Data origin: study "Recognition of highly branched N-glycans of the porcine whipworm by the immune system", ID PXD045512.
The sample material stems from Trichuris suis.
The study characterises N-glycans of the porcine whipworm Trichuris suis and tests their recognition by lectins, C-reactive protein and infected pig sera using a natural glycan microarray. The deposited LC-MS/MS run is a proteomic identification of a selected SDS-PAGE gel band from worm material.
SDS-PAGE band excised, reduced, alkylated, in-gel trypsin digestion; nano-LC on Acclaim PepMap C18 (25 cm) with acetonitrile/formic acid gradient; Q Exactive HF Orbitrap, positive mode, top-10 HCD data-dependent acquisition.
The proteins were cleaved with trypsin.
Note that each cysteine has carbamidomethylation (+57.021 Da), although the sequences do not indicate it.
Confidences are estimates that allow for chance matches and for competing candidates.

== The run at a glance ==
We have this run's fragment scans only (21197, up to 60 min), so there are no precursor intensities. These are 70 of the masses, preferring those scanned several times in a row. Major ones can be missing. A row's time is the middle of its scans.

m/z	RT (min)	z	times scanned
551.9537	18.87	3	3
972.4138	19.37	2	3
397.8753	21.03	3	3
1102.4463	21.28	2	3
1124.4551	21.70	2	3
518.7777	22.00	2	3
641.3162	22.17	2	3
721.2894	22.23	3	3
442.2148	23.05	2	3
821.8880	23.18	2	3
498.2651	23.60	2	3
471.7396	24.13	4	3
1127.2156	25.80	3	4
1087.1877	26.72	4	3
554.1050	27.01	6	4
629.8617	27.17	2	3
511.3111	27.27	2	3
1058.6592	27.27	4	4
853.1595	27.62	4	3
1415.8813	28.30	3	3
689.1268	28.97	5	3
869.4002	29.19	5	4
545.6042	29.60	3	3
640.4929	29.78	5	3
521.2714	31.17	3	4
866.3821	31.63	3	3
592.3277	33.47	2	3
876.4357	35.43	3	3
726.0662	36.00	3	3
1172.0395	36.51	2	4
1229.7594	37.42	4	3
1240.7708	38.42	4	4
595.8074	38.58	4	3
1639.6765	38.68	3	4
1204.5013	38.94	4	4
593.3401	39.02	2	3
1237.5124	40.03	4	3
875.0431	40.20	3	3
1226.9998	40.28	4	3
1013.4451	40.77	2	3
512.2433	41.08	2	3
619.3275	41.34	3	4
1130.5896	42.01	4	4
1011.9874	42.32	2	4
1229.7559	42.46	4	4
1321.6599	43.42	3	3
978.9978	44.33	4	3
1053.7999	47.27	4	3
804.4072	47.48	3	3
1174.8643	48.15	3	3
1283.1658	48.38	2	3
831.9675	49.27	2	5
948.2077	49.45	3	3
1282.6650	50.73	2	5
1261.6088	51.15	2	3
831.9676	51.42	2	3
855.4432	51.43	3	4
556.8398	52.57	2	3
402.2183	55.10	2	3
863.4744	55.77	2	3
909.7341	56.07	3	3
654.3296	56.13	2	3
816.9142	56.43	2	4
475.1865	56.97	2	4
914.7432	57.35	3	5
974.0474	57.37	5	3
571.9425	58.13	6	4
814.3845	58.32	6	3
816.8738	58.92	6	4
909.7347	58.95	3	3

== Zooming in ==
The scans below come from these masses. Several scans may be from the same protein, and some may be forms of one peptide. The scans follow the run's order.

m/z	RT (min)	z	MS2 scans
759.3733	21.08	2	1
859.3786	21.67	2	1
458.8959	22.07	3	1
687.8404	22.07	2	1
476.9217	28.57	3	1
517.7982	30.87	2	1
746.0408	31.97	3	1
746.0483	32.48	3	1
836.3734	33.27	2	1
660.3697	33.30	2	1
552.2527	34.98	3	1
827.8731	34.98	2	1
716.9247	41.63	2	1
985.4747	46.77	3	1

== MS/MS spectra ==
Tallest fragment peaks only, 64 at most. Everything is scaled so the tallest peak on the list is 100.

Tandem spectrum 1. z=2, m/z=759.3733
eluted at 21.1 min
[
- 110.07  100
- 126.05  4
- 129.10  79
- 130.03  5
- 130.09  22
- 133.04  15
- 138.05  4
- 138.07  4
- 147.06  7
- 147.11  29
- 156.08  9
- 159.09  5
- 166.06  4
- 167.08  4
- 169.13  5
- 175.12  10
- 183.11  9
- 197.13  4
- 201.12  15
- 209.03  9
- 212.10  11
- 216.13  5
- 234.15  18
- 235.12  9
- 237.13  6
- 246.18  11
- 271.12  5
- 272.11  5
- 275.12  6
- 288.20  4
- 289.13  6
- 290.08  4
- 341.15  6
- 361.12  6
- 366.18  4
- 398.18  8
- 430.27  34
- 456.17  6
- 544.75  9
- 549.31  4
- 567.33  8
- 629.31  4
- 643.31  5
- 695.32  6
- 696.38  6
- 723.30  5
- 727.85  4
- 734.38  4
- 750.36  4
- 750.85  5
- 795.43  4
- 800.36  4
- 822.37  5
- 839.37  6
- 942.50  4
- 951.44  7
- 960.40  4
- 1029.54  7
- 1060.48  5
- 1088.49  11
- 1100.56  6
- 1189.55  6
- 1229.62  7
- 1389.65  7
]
First choice: KCEASFVEHPVSK (99%)
Fragment ions: 110.07 (imm H) | 129.10 (y1-H2O) | 130.09 (y1-NH3) | 133.04 (imm C(cam)) | 147.11 (y1) | 169.13 (int PV-CO) | 197.13 (int PV) | 216.13 (y2-H2O) | 234.15 (y2) | 235.12 (int HP) | 271.12 (b2-H2O) | 272.11 (b2-NH3) | 289.13 (b2) | 290.08 (int CE) | 361.12 (int CEA) | 366.18 (int VEH) | 430.27 (y4) | 544.75 (b9^2+) | 549.31 (y5-H2O) | 567.33 (y5) | 695.32 (y12^2+) | 696.38 (y6) | 723.30 (b6) | 750.36 (parent-H2O^2+) | 750.85 (parent-NH3^2+) | 795.43 (y7) | 822.37 (b7) | 942.50 (y8) | 1029.54 (y9) | 1060.48 (a9) | 1088.49 (b9) | 1100.56 (y10) | 1229.62 (y11) | 1389.65 (y12)

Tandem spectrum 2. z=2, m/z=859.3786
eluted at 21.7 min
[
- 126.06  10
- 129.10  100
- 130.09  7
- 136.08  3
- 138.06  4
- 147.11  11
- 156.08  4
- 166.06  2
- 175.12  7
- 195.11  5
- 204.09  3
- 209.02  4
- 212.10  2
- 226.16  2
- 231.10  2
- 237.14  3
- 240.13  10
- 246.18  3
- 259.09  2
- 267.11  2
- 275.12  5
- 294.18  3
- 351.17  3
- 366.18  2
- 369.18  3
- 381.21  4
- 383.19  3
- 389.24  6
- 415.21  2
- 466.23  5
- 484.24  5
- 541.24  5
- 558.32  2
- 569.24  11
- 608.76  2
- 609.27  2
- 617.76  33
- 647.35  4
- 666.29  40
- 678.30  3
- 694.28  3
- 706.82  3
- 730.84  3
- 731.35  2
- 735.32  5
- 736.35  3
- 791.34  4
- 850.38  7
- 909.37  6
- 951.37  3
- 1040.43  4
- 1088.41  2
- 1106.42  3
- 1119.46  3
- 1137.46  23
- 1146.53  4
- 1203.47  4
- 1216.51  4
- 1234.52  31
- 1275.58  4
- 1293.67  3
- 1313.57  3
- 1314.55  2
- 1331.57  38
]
First choice: AAYHEYQ(deam)HELQGDR (20%) / AAYHEYQHELQ(deam)GDR (20%)
Fragment ions, taking the likeliest candidate: 136.08 (imm Y) | 175.12 (y1) | 706.82 (y11^2+) | 735.32 (b6) | 1146.53 (y9) | 1275.58 (y10)

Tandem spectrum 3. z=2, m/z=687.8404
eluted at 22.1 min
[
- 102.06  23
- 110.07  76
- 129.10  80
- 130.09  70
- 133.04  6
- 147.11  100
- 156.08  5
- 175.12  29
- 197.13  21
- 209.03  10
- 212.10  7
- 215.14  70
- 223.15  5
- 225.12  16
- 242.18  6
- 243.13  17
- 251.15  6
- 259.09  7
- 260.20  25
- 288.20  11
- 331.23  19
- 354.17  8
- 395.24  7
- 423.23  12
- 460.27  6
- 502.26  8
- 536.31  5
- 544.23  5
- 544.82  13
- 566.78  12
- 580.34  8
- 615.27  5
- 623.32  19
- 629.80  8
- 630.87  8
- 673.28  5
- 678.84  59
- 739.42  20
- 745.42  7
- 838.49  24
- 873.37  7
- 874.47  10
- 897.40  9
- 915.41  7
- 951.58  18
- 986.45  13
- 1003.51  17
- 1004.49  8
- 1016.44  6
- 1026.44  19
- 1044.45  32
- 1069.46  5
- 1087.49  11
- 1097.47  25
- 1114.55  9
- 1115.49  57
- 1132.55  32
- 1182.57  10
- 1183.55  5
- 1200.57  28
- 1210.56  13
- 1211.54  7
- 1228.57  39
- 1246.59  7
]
First choice: ELEEEREEALK (99%)
Fragment ions: 102.06 (a1) | 129.10 (y1-H2O) | 130.09 (y1-NH3) | 147.11 (y1) | 215.14 (a2) | 225.12 (b2-H2O) | 242.18 (y2-H2O) | 243.13 (b2) | 259.09 (int EE) | 260.20 (y2) | 331.23 (y3) | 354.17 (b3-H2O) | 460.27 (y4) | 502.26 (y8^2+) | 544.23 (int EEER) | 566.78 (y9^2+) | 623.32 (y10^2+) | 678.84 (parent-H2O^2+) | 745.42 (y6) | 897.40 (b7-H2O) | 915.41 (b7) | 1003.51 (y8) | 1026.44 (b8-H2O) | 1044.45 (b8) | 1087.49 (a9) | 1097.47 (b9-H2O) | 1114.55 (y9-H2O) | 1115.49 (b9) | 1132.55 (y9) | 1200.57 (a10) | 1210.56 (b10-H2O) | 1211.54 (b10-NH3) | 1228.57 (b10)

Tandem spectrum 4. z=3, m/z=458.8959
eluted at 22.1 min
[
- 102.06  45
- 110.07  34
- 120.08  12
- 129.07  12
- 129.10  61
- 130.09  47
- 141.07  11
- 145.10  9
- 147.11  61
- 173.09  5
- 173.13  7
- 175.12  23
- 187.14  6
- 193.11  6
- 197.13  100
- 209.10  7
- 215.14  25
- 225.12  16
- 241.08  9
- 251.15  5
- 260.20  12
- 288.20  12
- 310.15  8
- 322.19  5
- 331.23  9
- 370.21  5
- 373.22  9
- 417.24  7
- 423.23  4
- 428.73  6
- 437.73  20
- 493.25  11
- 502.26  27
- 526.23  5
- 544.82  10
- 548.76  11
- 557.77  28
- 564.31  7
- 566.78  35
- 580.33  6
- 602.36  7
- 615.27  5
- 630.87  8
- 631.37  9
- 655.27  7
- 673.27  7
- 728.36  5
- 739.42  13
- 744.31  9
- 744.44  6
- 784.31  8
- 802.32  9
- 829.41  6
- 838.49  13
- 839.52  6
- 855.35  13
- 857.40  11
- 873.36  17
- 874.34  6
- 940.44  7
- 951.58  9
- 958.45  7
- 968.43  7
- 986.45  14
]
The same neutral mass as scan 3, in a different charge state and at about the same time. The peaks in common include scan 3's y1, y2, y3, y8^2+ and y9^2+.
First choice: ELEEEREEALK (99%)
Fragment ions: 102.06 (a1) | 129.10 (y1-H2O) | 130.09 (y1-NH3) | 147.11 (y1) | 215.14 (a2) | 225.12 (b2-H2O) | 260.20 (y2) | 331.23 (y3) | 373.22 (y6^2+) | 428.73 (y7-H2O^2+) | 437.73 (y7^2+) | 493.25 (y8-H2O^2+) | 502.26 (y8^2+) | 557.77 (y9-H2O^2+) | 566.78 (y9^2+)

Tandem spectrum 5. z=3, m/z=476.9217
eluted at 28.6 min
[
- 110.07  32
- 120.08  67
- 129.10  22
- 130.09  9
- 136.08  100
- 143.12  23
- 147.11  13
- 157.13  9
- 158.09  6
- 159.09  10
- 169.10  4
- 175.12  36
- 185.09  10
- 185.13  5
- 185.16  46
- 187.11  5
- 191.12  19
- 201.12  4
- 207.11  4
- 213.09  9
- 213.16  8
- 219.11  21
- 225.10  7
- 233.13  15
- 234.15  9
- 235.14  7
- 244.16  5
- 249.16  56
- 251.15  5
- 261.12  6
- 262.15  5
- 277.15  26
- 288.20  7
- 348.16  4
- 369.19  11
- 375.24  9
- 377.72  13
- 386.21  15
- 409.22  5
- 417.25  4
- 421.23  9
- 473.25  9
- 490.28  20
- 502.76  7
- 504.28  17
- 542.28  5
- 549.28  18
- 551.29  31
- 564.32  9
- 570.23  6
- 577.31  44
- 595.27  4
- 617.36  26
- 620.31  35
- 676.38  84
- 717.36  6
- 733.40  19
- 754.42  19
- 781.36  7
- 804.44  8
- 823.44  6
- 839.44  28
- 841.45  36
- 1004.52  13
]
First choice: IVDPYSHIEISR (99%)
Fragment ions: 110.07 (imm H) | 136.08 (imm Y) | 158.09 (y1-NH3) | 175.12 (y1) | 185.16 (a2) | 213.16 (b2) | 262.15 (y2) | 348.16 (int PYS) | 375.24 (y3) | 377.72 (y6^2+) | 421.23 (y7^2+) | 502.76 (y8^2+) | 504.28 (y4) | 542.28 (y9-H2O^2+) | 551.29 (y9^2+) | 617.36 (y5) | 754.42 (y6) | 823.44 (y7-H2O) | 841.45 (y7) | 1004.52 (y8)
Likely also present: IYVSPAFR, 2+, precursor 476.77. Ions: 277.15 (b2) | 490.28 (y4) | 577.31 (y5) | 676.38 (y6) | 839.44 (y7)

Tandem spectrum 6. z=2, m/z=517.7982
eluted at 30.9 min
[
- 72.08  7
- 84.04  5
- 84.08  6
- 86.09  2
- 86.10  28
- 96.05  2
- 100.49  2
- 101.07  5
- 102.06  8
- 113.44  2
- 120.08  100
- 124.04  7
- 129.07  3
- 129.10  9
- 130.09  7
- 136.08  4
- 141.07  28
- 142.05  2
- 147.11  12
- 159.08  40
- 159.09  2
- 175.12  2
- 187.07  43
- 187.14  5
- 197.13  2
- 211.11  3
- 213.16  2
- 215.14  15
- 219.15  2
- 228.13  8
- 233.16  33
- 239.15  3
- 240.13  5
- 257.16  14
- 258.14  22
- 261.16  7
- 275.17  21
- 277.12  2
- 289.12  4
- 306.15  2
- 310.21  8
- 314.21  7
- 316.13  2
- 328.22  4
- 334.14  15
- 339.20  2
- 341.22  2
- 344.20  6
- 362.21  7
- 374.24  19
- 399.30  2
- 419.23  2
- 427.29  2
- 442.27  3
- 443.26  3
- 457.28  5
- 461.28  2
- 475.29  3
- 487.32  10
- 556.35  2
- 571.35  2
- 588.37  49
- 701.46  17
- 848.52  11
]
First choice: GEFITLVQK (99%)
Fragment ions: 72.08 (imm V) | 84.04 (imm E-H2O) | 84.08 (imm K-NH3) | 86.10 (imm L/I) | 101.07 (imm Q) | 102.06 (imm E) | 120.08 (imm F) | 129.10 (y1-H2O) | 130.09 (y1-NH3) | 147.11 (y1) | 159.08 (a2) | 187.07 (b2) | 187.14 (int IT-CO) | 197.13 (int IT-H2O) | 213.16 (int LV) | 215.14 (int IT) | 228.13 (int VQ) | 233.16 (int FI-CO) | 257.16 (y2-H2O) | 258.14 (y2-NH3) | 261.16 (int FI) | 275.17 (y2) | 277.12 (int EF) | 306.15 (a3) | 310.21 (int ITL-H2O) | 314.21 (int TLV) | 316.13 (b3-H2O) | 328.22 (int ITL) | 334.14 (b3) | 341.22 (int LVQ) | 344.20 (int FIT-H2O) | 362.21 (int FIT) | 374.24 (y3) | 427.29 (int ITLV) | 442.27 (int TLVQ) | 475.29 (int FITL) | 487.32 (y4) | 571.35 (y5-NH3) | 588.37 (y5) | 701.46 (y6) | 848.52 (y7)

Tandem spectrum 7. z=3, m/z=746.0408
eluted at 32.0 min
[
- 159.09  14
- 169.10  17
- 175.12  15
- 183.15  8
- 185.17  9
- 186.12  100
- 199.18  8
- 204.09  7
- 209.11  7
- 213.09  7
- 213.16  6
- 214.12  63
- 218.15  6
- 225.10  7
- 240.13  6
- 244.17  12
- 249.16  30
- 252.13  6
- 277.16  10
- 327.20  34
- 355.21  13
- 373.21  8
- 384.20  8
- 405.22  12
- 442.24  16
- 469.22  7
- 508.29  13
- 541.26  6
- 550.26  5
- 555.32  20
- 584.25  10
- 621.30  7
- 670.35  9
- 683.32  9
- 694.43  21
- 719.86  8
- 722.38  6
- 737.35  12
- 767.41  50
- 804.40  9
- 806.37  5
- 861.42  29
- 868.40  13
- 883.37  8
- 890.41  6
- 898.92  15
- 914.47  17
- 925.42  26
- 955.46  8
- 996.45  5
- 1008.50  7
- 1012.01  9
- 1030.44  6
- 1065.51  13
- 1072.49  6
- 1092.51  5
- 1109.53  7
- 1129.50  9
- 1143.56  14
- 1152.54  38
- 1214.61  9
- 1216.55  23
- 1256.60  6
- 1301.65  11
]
First choice: NVIIWGN(deam)HSATQFPDISHAK (95%)
Fragment ions: 159.09 (imm W) | 185.17 (int VI-CO) | 186.12 (a2) | 209.11 (int HA) | 213.09 (int PD) | 213.16 (int VI) | 214.12 (b2) | 218.15 (y2) | 225.10 (int HS) | 327.20 (b3) | 355.21 (y3) | 384.20 (y7^2+) | 442.24 (y4) | 550.26 (int PDISH) | 555.32 (y5) | 621.30 (int PDISHA) | 670.35 (y6) | 719.86 (y13^2+) | 767.41 (y7) | 890.41 (y16-NH3^2+) | 898.92 (y16^2+) | 914.47 (y8) | 955.46 (y17^2+) | 1012.01 (y18^2+) | 1214.61 (y11) | 1301.65 (y12)

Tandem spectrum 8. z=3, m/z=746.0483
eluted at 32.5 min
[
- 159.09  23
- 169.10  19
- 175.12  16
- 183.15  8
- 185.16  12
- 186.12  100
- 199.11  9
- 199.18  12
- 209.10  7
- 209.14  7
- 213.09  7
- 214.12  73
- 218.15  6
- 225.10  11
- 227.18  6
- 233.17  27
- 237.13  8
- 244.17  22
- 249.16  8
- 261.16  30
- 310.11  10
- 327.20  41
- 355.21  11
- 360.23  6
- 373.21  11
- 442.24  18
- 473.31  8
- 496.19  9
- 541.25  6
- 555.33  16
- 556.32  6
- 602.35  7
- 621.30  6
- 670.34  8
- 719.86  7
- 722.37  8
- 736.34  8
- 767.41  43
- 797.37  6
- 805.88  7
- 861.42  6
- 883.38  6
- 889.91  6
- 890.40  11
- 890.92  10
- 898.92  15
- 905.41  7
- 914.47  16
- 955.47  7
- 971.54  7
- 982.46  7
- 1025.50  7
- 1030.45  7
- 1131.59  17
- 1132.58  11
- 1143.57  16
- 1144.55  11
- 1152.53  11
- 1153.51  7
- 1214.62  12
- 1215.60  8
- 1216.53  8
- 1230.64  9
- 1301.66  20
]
Same precursor as scan 7. The peaks in common include scan 7's y6, y7, y8, y11, y12, y13^2+, y16^2+ and y17^2+.
First choice: NVIIWGN(deam)HSATQFPDISHAK (95%)
Fragment ions: 159.09 (imm W) | 186.12 (a2) | 199.18 (int II-CO) | 209.10 (int HA) | 213.09 (int PD) | 214.12 (b2) | 218.15 (y2) | 225.10 (int HS) | 227.18 (int II) | 310.11 (int GN(deam)H) | 327.20 (b3) | 355.21 (y3) | 442.24 (y4) | 496.19 (int WGN(deam)H) | 555.33 (y5) | 621.30 (int PDISHA) | 670.34 (y6) | 719.86 (y13^2+) | 767.41 (y7) | 797.37 (y15-NH3^2+) | 805.88 (y15^2+) | 889.91 (y16-H2O^2+) | 890.40 (y16-NH3^2+) | 898.92 (y16^2+) | 914.47 (y8) | 955.47 (y17^2+) | 1025.50 (y9-NH3) | 1143.57 (y10) | 1214.62 (y11) | 1301.66 (y12)

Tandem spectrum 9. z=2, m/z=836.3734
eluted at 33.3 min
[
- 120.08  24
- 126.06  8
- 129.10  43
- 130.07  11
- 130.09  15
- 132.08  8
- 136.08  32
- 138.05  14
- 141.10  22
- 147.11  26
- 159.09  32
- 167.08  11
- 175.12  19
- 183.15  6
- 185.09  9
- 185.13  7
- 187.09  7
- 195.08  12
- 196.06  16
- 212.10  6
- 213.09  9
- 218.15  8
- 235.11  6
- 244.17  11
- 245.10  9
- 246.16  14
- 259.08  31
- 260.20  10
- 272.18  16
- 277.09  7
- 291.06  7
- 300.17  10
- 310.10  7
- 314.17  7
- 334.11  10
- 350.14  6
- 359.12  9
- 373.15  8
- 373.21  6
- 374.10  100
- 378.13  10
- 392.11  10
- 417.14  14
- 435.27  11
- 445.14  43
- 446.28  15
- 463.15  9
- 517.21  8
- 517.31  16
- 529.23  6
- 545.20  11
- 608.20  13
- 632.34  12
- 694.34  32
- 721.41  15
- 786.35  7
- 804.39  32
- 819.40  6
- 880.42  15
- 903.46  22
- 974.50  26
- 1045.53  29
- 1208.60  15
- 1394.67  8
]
First choice: EM(ox)DAYAAVGDDAWIK with an M+1 precursor (99%)
Fragment ions: 129.10 (y1-H2O) | 130.09 (y1-NH3) | 136.08 (imm Y) | 147.11 (y1) | 159.09 (imm W) | 213.09 (b2-CH4SO) | 235.11 (int AY) | 259.08 (b2-H2O) | 260.20 (y2) | 272.18 (int WI-CO) | 277.09 (b2) | 300.17 (int WI) | 334.11 (int M(ox)DA) | 350.14 (int DAY) | 359.12 (int GDDA) | 373.15 (int DAW) | 374.10 (b3-H2O) | 392.11 (b3) | 445.14 (b4-H2O) | 446.28 (y3) | 463.15 (b4) | 517.31 (y4) | 608.20 (b5-H2O) | 632.34 (y5) | 804.39 (y7) | 903.46 (y8) | 974.50 (y9) | 1045.53 (y10) | 1208.60 (y11) | 1394.67 (y13)

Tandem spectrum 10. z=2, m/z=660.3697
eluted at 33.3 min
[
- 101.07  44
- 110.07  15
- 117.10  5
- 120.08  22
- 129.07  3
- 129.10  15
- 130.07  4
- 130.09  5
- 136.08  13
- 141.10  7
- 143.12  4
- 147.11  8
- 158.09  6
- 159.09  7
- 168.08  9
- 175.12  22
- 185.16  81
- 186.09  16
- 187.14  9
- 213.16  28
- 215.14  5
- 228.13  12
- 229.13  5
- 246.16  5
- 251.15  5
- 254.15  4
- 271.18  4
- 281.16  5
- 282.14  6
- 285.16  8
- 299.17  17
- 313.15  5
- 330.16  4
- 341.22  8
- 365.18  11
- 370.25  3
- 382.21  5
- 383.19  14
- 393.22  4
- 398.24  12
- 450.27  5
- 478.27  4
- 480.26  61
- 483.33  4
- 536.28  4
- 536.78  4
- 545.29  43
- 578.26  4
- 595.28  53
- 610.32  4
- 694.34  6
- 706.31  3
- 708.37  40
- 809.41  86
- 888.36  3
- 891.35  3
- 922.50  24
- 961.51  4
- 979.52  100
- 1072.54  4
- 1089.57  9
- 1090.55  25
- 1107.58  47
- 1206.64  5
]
First choice: IVQGLTIDSFAR (99%)
Fragment ions: 101.07 (imm Q) | 120.08 (imm F) | 158.09 (y1-NH3) | 175.12 (y1) | 185.16 (a2) | 186.09 (int QG) | 187.14 (int LT-CO) | 213.16 (b2) | 215.14 (int LT) | 228.13 (int VQ) | 229.13 (y2-NH3) | 246.16 (y2) | 285.16 (int VQG) | 299.17 (int QGL) | 330.16 (int TID) | 341.22 (b3) | 370.25 (a4) | 393.22 (y3) | 398.24 (b4) | 480.26 (y4) | 545.29 (y10-H2O^2+) | 578.26 (y5-NH3) | 595.28 (y5) | 708.37 (y6) | 809.41 (y7) | 922.50 (y8) | 961.51 (y9-H2O) | 979.52 (y9) | 1089.57 (y10-H2O) | 1090.55 (y10-NH3) | 1107.58 (y10) | 1206.64 (y11)

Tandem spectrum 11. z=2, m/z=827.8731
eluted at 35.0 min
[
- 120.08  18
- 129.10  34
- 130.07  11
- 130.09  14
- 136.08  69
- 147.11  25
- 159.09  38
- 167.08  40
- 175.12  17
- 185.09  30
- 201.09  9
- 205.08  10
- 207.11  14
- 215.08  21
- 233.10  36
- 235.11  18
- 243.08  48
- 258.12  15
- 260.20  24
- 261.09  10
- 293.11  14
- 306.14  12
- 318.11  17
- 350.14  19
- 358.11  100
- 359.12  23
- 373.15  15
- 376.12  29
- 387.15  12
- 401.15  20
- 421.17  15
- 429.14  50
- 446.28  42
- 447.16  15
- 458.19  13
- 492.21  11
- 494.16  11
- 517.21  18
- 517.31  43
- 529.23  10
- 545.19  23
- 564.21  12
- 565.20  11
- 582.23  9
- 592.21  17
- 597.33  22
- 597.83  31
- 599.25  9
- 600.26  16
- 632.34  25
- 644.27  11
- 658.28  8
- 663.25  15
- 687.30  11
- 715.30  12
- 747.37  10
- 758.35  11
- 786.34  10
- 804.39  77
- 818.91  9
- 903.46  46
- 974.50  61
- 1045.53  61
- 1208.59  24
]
First choice: EMDAYAAVGDDAWIK (99%)
Fragment ions: 129.10 (y1-H2O) | 130.09 (y1-NH3) | 136.08 (imm Y) | 147.11 (y1) | 159.09 (imm W) | 207.11 (int AY-CO) | 233.10 (a2) | 235.11 (int AY) | 243.08 (b2-H2O) | 258.12 (int AW) | 260.20 (y2) | 261.09 (b2) | 306.14 (int AYA) | 318.11 (int MDA) | 350.14 (int DAY) | 358.11 (b3-H2O) | 373.15 (int DAW) | 376.12 (b3) | 387.15 (int VGDD) | 421.17 (int DAYA) | 429.14 (b4-H2O) | 446.28 (y3) | 447.16 (b4) | 517.31 (y4) | 592.21 (b5-H2O) | 632.34 (y5) | 663.25 (b6-H2O) | 747.37 (y6) | 804.39 (y7) | 903.46 (y8) | 974.50 (y9) | 1045.53 (y10) | 1208.59 (y11)

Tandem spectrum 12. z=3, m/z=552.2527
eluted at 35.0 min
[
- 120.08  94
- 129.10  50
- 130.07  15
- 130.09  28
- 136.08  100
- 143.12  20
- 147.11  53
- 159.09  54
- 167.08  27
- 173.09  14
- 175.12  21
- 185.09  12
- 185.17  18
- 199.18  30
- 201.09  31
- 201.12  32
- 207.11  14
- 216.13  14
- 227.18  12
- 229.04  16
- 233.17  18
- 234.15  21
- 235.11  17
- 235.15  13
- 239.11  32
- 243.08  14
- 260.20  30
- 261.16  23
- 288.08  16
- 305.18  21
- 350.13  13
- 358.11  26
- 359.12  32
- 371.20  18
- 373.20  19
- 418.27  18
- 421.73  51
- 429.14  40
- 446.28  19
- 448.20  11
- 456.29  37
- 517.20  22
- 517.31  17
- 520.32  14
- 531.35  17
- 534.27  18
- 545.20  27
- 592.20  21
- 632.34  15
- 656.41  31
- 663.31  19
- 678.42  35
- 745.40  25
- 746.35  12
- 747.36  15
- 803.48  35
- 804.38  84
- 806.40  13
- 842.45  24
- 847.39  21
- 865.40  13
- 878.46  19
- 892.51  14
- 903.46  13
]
The same neutral mass as scan 11, in a different charge state and at about the same time. Shared peaks include that scan's y1, y2, y3, y4, y5, y6, y7 and y8.
First choice: EMDAYAAVGDDAWIK (99%)
Fragment ions: 129.10 (y1-H2O) | 130.09 (y1-NH3) | 136.08 (imm Y) | 147.11 (y1) | 159.09 (imm W) | 243.08 (b2-H2O) | 260.20 (y2) | 288.08 (int GDD) | 350.13 (int DAY) | 358.11 (b3-H2O) | 359.12 (int GDDA) | 371.20 (int AWI) | 429.14 (b4-H2O) | 446.28 (y3) | 517.31 (y4) | 592.20 (b5-H2O) | 632.34 (y5) | 747.36 (y6) | 804.38 (y7) | 903.46 (y8)

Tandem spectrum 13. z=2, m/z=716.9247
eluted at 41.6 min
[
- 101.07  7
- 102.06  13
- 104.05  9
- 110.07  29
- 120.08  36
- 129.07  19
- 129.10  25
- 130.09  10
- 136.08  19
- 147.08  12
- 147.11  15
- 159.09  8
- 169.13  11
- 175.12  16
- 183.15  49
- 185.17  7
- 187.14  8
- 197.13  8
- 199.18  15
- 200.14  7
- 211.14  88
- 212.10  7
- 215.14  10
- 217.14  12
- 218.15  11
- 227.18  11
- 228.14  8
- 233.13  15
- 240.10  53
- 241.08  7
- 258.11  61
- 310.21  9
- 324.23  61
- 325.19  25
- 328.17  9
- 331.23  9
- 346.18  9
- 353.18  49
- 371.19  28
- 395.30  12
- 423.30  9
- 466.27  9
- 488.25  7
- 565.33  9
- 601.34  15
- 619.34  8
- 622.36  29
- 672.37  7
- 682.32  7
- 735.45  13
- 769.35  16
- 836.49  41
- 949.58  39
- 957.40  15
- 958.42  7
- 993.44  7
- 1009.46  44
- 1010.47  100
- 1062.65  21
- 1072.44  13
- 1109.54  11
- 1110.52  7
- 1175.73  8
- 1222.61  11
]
First choice: EQIIITLGSFLAK (99%)
Fragment ions: 101.07 (imm Q) | 102.06 (a1) | 120.08 (imm F) | 129.10 (y1-H2O) | 130.09 (y1-NH3) | 147.11 (y1) | 200.14 (y2-H2O) | 218.15 (y2) | 240.10 (b2-H2O) | 241.08 (b2-NH3) | 258.11 (b2) | 331.23 (y3) | 353.18 (b3-H2O) | 371.19 (b3) | 466.27 (b4-H2O) | 565.33 (y5) | 622.36 (y6) | 735.45 (y7) | 836.49 (y8) | 949.58 (y9) | 1062.65 (y10) | 1175.73 (y11)

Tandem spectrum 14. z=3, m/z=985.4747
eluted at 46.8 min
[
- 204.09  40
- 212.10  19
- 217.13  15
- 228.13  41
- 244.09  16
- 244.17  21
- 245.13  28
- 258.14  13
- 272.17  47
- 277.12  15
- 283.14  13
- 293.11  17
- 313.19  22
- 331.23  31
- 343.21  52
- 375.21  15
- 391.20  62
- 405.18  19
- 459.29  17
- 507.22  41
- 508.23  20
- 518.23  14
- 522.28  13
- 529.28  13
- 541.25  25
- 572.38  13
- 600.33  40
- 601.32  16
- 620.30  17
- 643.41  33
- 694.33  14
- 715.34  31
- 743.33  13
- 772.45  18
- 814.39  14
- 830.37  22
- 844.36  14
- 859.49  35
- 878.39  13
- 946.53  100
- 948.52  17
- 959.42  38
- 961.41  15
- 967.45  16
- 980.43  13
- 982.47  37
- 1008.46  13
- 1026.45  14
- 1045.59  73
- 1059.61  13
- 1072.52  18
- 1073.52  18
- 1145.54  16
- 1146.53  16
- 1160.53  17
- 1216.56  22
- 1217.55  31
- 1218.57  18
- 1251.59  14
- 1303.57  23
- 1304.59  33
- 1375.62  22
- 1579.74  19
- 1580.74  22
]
First choice: TAYSYFYEAFEGYDSLVSSEALQALK with an M+2 precursor (90%)
Fragment ions: 313.19 (int ALQ) | 331.23 (y3) | 405.18 (b4-H2O) | 459.29 (y4) | 572.38 (y5) | 643.41 (y6) | 772.45 (y7) | 859.49 (y8) | 878.39 (b7-H2O) | 946.53 (y9) | 1045.59 (y10)

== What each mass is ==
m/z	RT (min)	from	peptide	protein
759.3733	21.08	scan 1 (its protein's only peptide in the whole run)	KCEASFVEHPVSK	Integrin beta subunit VWA domain-containing protein (A0A085MYG1) (rests on one peptide)
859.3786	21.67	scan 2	AAYHEYQ(deam)HELQGDR (only a guess)	DNA 3'-5' helicase (A0A085MED3), if the peptide is right
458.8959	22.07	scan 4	ELEEEREEALK	Malate dehydrogenase (A0A085N797)
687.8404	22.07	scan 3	ELEEEREEALK	Malate dehydrogenase (A0A085N797)
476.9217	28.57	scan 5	IVDPYSHIEISR	DNA 3'-5' helicase (A0A085MED3)
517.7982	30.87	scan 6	GEFITLVQK	Malate dehydrogenase (A0A085N797)
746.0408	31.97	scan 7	NVIIWGN(deam)HSATQFPDISHAK	Malate dehydrogenase (A0A085N797)
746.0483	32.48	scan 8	NVIIWGN(deam)HSATQFPDISHAK	Malate dehydrogenase (A0A085N797)
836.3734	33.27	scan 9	EM(ox)DAYAAVGDDAWIK with an M+1 precursor	Malate dehydrogenase (A0A085N797)
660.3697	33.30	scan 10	IVQGLTIDSFAR	Malate dehydrogenase (A0A085N797)
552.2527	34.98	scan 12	EMDAYAAVGDDAWIK	Malate dehydrogenase (A0A085N797)
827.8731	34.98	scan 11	EMDAYAAVGDDAWIK	Malate dehydrogenase (A0A085N797)
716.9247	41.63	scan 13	EQIIITLGSFLAK	DNA 3'-5' helicase (A0A085MED3)
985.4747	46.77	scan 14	TAYSYFYEAFEGYDSLVSSEALQALK with an M+2 precursor	DNA 3'-5' helicase (A0A085MED3)

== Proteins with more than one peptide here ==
- Scans 3, 4, 6, 7, 8, 9, 10, 11 and 12: 5 peptides of Malate dehydrogenase (M513_08209, A0A085N797). These scans cover residues 181-200, 207-230, 301-312 and 321-331 of its 334 residues.
- Scans 5, 13 and 14: 3 peptides of DNA 3'-5' helicase (M513_03631, A0A085MED3). These scans cover residues 96-108, 285-310 and 396-407 of its 1121 residues. Scan 2 may belong here too.